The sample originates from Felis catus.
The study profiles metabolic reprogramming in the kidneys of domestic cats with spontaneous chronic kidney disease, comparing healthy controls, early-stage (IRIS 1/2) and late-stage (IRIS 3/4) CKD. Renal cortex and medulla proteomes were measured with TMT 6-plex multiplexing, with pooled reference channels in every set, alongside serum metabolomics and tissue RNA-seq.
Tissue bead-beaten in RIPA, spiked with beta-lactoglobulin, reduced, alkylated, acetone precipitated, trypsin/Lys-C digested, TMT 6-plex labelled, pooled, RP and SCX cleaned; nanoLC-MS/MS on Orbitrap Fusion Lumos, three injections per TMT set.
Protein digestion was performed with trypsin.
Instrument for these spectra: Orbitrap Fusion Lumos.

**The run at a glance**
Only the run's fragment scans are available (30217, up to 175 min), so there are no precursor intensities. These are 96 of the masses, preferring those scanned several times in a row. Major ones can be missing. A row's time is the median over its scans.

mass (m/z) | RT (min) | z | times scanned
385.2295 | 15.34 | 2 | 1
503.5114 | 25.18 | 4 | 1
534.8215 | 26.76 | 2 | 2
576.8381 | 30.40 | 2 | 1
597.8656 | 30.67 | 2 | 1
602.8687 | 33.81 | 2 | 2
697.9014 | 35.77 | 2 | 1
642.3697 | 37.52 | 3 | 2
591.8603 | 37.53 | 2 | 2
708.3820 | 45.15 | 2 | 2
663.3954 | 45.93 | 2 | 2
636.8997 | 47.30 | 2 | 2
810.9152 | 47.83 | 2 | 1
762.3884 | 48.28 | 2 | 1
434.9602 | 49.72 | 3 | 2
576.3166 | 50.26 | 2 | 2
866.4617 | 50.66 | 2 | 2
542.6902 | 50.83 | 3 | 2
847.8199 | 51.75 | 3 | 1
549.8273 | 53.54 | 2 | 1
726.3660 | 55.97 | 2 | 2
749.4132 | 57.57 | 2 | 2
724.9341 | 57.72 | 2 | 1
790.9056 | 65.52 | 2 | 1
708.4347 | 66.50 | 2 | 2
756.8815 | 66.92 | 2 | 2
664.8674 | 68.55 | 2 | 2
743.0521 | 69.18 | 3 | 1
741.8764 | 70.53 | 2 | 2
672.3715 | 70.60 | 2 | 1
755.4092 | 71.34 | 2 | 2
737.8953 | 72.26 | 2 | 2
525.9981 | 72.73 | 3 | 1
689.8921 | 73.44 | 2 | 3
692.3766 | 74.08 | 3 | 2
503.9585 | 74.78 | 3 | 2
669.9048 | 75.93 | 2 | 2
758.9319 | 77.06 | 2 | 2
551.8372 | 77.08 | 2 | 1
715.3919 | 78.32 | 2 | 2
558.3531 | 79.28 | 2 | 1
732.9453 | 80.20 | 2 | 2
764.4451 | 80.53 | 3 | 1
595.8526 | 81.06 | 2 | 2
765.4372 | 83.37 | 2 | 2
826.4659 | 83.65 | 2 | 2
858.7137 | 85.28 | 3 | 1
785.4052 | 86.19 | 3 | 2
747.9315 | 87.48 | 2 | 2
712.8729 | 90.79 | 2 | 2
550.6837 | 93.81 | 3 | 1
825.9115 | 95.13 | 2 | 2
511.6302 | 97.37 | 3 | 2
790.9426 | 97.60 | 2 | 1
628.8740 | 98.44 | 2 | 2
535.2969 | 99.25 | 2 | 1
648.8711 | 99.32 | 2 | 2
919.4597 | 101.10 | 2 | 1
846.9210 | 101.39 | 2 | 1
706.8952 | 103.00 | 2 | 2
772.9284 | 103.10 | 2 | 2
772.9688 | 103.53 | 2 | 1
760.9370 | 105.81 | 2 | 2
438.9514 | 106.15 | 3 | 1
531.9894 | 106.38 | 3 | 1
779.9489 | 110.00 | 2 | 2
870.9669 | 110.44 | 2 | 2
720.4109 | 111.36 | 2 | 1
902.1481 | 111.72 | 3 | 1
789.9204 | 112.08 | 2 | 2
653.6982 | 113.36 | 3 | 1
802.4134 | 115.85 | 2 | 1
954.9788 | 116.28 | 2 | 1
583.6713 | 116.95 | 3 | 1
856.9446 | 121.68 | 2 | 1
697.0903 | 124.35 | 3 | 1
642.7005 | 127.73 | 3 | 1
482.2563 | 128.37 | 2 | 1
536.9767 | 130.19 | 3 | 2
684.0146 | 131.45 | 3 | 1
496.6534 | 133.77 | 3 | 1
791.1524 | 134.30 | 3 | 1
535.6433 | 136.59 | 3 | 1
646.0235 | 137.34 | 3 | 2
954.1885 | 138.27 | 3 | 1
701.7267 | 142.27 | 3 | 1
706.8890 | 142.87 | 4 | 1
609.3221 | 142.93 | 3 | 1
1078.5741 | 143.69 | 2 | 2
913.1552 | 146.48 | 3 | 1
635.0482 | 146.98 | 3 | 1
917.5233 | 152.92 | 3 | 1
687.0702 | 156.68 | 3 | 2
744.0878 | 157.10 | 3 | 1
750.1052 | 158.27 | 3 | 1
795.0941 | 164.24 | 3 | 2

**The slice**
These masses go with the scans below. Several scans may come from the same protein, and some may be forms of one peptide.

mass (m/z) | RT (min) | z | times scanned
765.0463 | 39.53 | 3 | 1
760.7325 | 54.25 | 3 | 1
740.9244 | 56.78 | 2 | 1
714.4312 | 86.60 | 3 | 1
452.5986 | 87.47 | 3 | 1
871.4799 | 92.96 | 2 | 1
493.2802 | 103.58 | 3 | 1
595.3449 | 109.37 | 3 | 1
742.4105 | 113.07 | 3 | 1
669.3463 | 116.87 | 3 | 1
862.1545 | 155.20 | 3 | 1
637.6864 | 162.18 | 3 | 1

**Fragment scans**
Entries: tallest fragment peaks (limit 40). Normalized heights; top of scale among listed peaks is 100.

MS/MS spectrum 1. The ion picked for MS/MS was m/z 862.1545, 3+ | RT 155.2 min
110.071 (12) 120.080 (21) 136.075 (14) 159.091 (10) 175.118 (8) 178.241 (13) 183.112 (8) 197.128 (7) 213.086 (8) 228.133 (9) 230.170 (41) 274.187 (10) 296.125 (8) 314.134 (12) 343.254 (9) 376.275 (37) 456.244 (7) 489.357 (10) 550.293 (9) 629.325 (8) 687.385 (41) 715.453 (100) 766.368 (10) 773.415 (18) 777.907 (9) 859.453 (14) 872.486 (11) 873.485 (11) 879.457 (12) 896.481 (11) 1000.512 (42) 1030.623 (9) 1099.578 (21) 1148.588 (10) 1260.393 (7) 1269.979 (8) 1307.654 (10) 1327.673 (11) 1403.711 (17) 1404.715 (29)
Interpreted peaks:
228.13,int NL
230.17,tag ion
296.13,int PTD-H2O
314.13,int PTD
343.25,b1
376.28,y1
456.24,int LDNL
489.36,y2
687.39,b5
715.45,y4
1000.51,b8
1030.62,y7
1099.58,b9
1327.67,b11
Plausible peptides:
#1 [TMT6plex]-LEGSAPTDVLDNLTTIPELK[TMT6plex] (strong)
Protein: PH domain-containing protein (FERMT3, A0ABI8AMF2)

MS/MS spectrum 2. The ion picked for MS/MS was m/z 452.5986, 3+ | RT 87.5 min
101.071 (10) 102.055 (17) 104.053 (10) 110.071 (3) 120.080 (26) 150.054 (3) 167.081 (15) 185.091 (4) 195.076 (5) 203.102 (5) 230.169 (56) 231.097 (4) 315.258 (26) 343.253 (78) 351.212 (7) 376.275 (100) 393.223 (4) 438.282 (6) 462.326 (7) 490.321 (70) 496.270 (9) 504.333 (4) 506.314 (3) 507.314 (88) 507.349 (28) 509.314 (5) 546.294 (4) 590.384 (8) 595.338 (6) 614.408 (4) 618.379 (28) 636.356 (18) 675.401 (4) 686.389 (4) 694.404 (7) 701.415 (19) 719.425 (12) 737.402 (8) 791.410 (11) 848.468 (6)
Interpreted peaks:
101.07,Q immonium
102.06,E immonium
104.05,M immonium
120.08,F immonium
203.10,int TE-CO
230.17,tag ion
231.10,int TE
315.26,a1
343.25,b1
376.28,y1
462.33,a2
490.32,b2
507.31,y2
590.38,a3
618.38,b3
636.36,y3
701.42,b4-H2O
719.43,b4
737.40,y4
848.47,b5
Plausible peptides:
#1 [TMT6plex]-IFQTEMK[TMT6plex] via the M+1 peak (very strong)
Protein: Sulfotransferase (LOC101091113, A0ABI7XJ22)

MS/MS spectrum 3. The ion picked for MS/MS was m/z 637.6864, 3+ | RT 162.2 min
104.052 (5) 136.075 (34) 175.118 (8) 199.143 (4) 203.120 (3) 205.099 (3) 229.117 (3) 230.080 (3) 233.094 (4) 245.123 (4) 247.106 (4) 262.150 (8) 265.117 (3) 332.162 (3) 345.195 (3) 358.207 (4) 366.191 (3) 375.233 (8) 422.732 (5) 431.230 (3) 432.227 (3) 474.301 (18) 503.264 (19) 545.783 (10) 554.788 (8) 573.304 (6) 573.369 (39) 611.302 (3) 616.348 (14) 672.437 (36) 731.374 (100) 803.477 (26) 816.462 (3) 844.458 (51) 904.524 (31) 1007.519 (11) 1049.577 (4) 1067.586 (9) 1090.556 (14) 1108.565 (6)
Interpreted peaks:
104.05,M immonium
136.08,Y immonium
175.12,y1
199.14,int VV
205.10,int TM-CO
229.12,int ID
233.09,int TM
245.12,y2-NH3
247.11,int YT-H2O
262.15,y2
265.12,int YT
332.16,int TMV
345.20,b1
358.21,y3-NH3
375.23,y3
431.23,int TMVV
432.23,b2
474.30,y4
503.26,b3
573.37,y5
616.35,b4
672.44,y6
731.37,b5
803.48,y7
816.46,a6
844.46,b6
904.52,y8
1007.52,b7
1049.58,y9-H2O
1067.59,y9
1090.56,b8-H2O
1108.57,b8
Plausible peptides:
#1 [TMT6plex]-DSAIDLYTMVVVLSR (very strong)
Protein: Very long-chain specific acyl-CoA dehydrogenase, mitochondrial (ACADVL, A0ABI7XMS7)

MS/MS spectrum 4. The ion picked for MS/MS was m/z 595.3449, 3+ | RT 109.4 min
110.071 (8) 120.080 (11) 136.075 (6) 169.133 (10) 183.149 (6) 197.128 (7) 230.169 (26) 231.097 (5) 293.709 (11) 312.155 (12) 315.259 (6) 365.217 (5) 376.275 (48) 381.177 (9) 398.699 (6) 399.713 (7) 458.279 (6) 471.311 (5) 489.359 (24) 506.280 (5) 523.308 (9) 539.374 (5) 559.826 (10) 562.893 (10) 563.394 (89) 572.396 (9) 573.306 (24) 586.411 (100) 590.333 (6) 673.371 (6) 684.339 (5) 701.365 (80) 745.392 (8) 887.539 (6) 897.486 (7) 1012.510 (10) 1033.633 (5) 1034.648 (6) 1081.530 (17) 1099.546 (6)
Interpreted peaks:
169.13,int PV-CO
197.13,int PV
230.17,tag ion
293.71,y3²⁺
312.16,int PVD
376.28,y1
458.28,b2
489.36,y2
573.31,b3
586.41,y3
673.37,a4
684.34,b4-NH3
701.37,b4
887.54,y6
897.49,b6
1012.51,b7
1081.53,b8-H2O
1099.55,b8
Plausible peptides:
#1 [TMT6plex]-DLDQPVDSVPLK[TMT6plex] (very strong)
Protein: Cadherin domain-containing protein (CDH16, A0ABI7W4K3)

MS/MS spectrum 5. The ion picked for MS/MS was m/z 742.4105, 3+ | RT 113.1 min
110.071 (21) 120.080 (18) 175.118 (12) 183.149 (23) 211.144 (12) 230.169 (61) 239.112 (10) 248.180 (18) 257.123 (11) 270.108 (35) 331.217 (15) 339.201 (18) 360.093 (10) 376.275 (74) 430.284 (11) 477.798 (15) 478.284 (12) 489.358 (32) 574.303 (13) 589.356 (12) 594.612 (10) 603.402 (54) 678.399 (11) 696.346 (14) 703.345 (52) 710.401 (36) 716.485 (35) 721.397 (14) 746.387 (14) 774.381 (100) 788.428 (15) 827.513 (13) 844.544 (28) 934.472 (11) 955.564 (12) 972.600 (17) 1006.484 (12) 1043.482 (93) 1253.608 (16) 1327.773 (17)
Interpreted peaks:
183.15,int PI-CO
211.14,int PI
230.17,tag ion
257.12,int QQ
270.11,int PGD
339.20,int PIQ
376.28,y1
489.36,y2
574.30,b3
603.40,y3
703.35,b4
716.49,y4
746.39,a5
774.38,b5
827.51,y5-NH3
844.54,y5
972.60,y6
1043.48,b8
1253.61,b10
Plausible peptides:
#1 [TMT6plex]-SQEEAPGDPIQQLNLK[TMT6plex] (very strong)
Protein: PH domain-containing protein (FERMT3, A0ABI8AMF2)

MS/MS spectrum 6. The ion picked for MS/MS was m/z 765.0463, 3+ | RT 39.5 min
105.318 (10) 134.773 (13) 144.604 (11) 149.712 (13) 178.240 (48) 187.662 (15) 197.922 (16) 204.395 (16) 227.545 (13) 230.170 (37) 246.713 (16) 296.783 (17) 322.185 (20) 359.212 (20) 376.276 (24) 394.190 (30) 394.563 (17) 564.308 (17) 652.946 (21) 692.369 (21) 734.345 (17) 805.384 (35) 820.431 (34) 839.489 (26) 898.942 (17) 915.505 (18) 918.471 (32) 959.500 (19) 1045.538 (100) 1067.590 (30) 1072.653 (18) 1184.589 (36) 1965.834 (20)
Interpreted peaks:
322.19,y2
394.19,b7-H2O²⁺
564.31,y4
692.37,y5
734.35,b6
805.38,b7
820.43,y6
918.47,b8
1045.54,y8
1184.59,b11-CH4SO
Plausible peptides:
#1 VRETM[Oxidation]TALQSDPQQQELFR (strong)
Protein: Very long-chain specific acyl-CoA dehydrogenase, mitochondrial (ACADVL, A0ABI7XMS7)

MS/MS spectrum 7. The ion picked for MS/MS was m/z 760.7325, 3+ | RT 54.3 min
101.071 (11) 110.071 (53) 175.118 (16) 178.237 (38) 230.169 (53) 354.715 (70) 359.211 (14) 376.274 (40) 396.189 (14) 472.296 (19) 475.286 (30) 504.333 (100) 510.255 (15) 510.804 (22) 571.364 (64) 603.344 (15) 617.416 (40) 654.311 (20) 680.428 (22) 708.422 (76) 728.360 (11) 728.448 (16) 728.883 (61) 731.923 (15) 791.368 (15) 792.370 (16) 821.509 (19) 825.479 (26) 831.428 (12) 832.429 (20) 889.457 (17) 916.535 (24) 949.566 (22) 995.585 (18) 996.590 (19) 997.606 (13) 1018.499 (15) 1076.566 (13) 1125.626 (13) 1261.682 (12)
Interpreted peaks: no assignments
Plausible peptides: unassigned
Part of the spectrum fits: [TMT6plex]-EIVHLQAGQC[Carbamidomethyl]GNQIGAK[TMT6plex]/3 at m/z 761.09, with y1 376.27, b2 472.30, y3 504.33, b3 571.36, y4 617.42, b4 708.42, b5 821.51, y7 916.54, b6 949.57, y8 1076.57

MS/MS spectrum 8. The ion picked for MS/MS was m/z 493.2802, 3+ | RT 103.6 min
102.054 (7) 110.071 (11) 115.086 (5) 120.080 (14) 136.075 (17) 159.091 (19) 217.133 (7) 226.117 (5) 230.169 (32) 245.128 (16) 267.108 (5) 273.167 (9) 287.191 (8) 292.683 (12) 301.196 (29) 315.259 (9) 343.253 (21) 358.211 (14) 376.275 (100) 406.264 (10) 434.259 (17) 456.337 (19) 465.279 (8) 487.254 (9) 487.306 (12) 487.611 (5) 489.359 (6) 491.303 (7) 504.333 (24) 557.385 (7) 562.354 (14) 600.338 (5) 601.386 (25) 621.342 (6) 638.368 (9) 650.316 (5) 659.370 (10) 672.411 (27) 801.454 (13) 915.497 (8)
Interpreted peaks:
102.05,E immonium
120.08,F immonium
136.08,Y immonium
217.13,int PF-CO
226.12,int PQ
230.17,tag ion
245.13,int PF
292.68,y3-NH3²⁺
301.20,y3²⁺
358.21,b3
376.28,y1
487.25,int PFIE
487.31,y2-NH3
504.33,y2
600.34,b5
601.39,y3
650.32,int PFIEY
Plausible peptides:
#1 IPFIEYNPQK[TMT6plex] (very strong)
Protein: Sulfotransferase (LOC101091113, A0ABI7XJ22)

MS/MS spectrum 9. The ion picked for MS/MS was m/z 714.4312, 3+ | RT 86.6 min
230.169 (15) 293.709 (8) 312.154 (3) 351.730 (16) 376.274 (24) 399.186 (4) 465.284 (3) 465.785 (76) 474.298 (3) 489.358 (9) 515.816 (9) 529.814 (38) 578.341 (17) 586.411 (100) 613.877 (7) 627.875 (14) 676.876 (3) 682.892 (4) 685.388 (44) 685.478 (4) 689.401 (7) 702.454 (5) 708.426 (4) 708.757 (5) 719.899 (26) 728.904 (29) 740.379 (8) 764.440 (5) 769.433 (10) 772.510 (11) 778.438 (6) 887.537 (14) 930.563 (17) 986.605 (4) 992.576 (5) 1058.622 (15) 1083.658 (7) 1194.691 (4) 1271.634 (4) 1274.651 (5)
Against scan 4, the neutral mass is about 357.26 Da heavier. Recurring here: scan 4's y1, y2, y3, y3²⁺ and y6. Moved by the same mass: scan 4's b3 to 930.56 (b4 here), b4 to 1058.62 (b5 here).
Interpreted peaks:
230.17,tag ion
293.71,y3²⁺
312.15,int PVD
351.73,b2²⁺
376.27,y1
399.19,int PVDS
465.79,b4²⁺
489.36,y2
529.81,b5²⁺
578.34,b6²⁺
586.41,y3
627.88,b7²⁺
676.88,b8-NH3²⁺
685.39,b8²⁺
685.48,y4
702.45,b2
708.43,p-H2O³⁺
708.76,p-NH3³⁺
719.90,b9-H2O²⁺
728.90,b9²⁺
769.43,b10-H2O²⁺
772.51,y5
778.44,b10²⁺
887.54,y6
930.56,b4
986.61,y7
1058.62,b5
1083.66,y8
1194.69,y9-NH3
Plausible peptides:
#1 [TMT6plex]-K[TMT6plex]DLDQPVDSVPLK[TMT6plex] (very strong)
Protein: Cadherin domain-containing protein (CDH16, A0ABI7W4K3)

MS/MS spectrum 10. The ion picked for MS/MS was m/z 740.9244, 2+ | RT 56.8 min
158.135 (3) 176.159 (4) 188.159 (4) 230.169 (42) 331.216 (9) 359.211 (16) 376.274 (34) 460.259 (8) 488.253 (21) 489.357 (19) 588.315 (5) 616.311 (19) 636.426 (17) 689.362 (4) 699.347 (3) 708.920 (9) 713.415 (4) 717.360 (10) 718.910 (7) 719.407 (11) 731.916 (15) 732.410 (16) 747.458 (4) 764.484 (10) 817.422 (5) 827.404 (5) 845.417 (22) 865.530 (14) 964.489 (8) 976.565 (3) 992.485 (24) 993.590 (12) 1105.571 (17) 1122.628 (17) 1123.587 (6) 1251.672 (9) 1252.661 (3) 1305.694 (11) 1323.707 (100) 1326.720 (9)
Interpreted peaks:
230.17,tag ion
331.22,a1
359.21,b1
376.27,y1
460.26,a2
488.25,b2
489.36,y2
588.32,a3
616.31,b3
636.43,y3
689.36,a4
699.35,b4-H2O
717.36,b4
731.92,p-H2O²⁺
732.41,p-NH3²⁺
747.46,y4-NH3
764.48,y4
817.42,a5
827.40,b5-H2O
845.42,b5
865.53,y5
964.49,a6
976.57,y6-NH3
992.49,b6
993.59,y6
1105.57,b7
1122.63,y7
Plausible peptides:
#1 [TMT6plex]-EEQTQFLK[TMT6plex] (very strong)
Protein: Very long-chain specific acyl-CoA dehydrogenase, mitochondrial (ACADVL, A0ABI7XMS7)

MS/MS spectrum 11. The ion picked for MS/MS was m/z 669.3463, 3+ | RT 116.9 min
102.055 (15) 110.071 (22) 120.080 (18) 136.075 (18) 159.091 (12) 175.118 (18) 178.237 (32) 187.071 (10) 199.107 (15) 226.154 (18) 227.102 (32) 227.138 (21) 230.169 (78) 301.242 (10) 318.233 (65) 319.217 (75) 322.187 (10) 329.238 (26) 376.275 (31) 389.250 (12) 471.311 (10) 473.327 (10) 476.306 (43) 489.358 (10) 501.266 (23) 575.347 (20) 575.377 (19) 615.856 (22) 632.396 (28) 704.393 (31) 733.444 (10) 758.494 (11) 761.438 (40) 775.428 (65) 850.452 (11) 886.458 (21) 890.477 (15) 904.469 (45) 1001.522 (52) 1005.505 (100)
Interpreted peaks:
102.06,E immonium
120.08,F immonium
175.12,y1
187.07,int GE
199.11,int PE-CO
227.10,int PE
230.17,tag ion
301.24,a1
329.24,b1
389.25,y3
476.31,b2
501.27,y9²⁺
575.35,y5
575.38,b3
632.40,b4
704.39,y6
733.44,a5
761.44,b5
775.43,y7
886.46,y8-H2O
890.48,b6
904.47,y8
1001.52,y9
1005.51,b7
Plausible peptides:
#1 [TMT6plex]-VFVGEEDPEAESVTLR (very strong)
Protein: PH domain-containing protein (FERMT3, A0ABI8AMF2)

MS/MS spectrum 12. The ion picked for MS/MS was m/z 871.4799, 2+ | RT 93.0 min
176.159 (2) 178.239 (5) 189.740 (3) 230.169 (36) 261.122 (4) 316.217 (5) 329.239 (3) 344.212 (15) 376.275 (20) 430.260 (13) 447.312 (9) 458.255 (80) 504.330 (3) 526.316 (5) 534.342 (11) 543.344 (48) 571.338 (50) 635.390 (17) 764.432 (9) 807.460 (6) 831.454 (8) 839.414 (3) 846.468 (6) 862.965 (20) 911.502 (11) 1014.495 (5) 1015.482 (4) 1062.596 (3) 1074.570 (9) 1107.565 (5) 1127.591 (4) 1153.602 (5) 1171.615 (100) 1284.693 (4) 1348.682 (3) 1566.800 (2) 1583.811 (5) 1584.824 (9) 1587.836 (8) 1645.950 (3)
Interpreted peaks:
230.17,tag ion
261.12,int PY
316.22,a1
344.21,b1
376.28,y1
430.26,a2
447.31,y2
458.26,b2
534.34,y3
543.34,a3
571.34,b3
635.39,y4
764.43,y5
831.45,b5
862.97,p-NH3²⁺
911.50,y6
1074.57,y7
1107.57,b7
1153.60,y8-H2O
1171.62,y8
1284.69,y9
1348.68,b10-H2O
Plausible peptides:
#1 [TMT6plex]-NNIPYFETSAK[TMT6plex] (very strong)
Protein: Ras-related protein Rab-7a (RAB7A, A0ABI7WWQ7)

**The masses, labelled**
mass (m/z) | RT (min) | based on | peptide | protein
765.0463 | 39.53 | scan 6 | VRETM[Oxidation]TALQSDPQQQELFR | ACADVL
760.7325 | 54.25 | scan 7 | no label | -
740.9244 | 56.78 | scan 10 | [TMT6plex]-EEQTQFLK[TMT6plex] | ACADVL
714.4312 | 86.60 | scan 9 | [TMT6plex]-K[TMT6plex]DLDQPVDSVPLK[TMT6plex] | CDH16
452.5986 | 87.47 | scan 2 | [TMT6plex]-IFQTEMK[TMT6plex] via the M+1 peak | Sulfotransferase (A0ABI7XJ22)
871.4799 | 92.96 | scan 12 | [TMT6plex]-NNIPYFETSAK[TMT6plex] | RAB7A
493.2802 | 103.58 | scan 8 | IPFIEYNPQK[TMT6plex] | Sulfotransferase (A0ABI7XJ22)
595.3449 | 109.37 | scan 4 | [TMT6plex]-DLDQPVDSVPLK[TMT6plex] | CDH16
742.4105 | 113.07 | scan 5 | [TMT6plex]-SQEEAPGDPIQQLNLK[TMT6plex] | FERMT3
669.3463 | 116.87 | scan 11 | [TMT6plex]-VFVGEEDPEAESVTLR | FERMT3
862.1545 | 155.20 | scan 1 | [TMT6plex]-LEGSAPTDVLDNLTTIPELK[TMT6plex] | FERMT3
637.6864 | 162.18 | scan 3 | [TMT6plex]-DSAIDLYTMVVVLSR | ACADVL

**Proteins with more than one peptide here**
- Scans 1, 5 and 11: 3 peptides of PH domain-containing protein (FERMT3, A0ABI8AMF2). These scans cover residues 20-35, 334-353 and 390-405 of its 667 residues.
- Scans 2 and 8: 2 peptides of Sulfotransferase (LOC101091113, A0ABI7XJ22). These scans cover residues 94-103 and 289-295 of its 308 residues.
- Scans 3, 6 and 10: 3 peptides of Very long-chain specific acyl-CoA dehydrogenase, mitochondrial (ACADVL, A0ABI7XMS7). These scans cover residues 96-103, 570-584 and 614-632 of its 655 residues.
- Scans 4 and 9: 2 peptides of Cadherin domain-containing protein (CDH16, A0ABI7W4K3). These scans cover residues 814-826 of its 829 residues.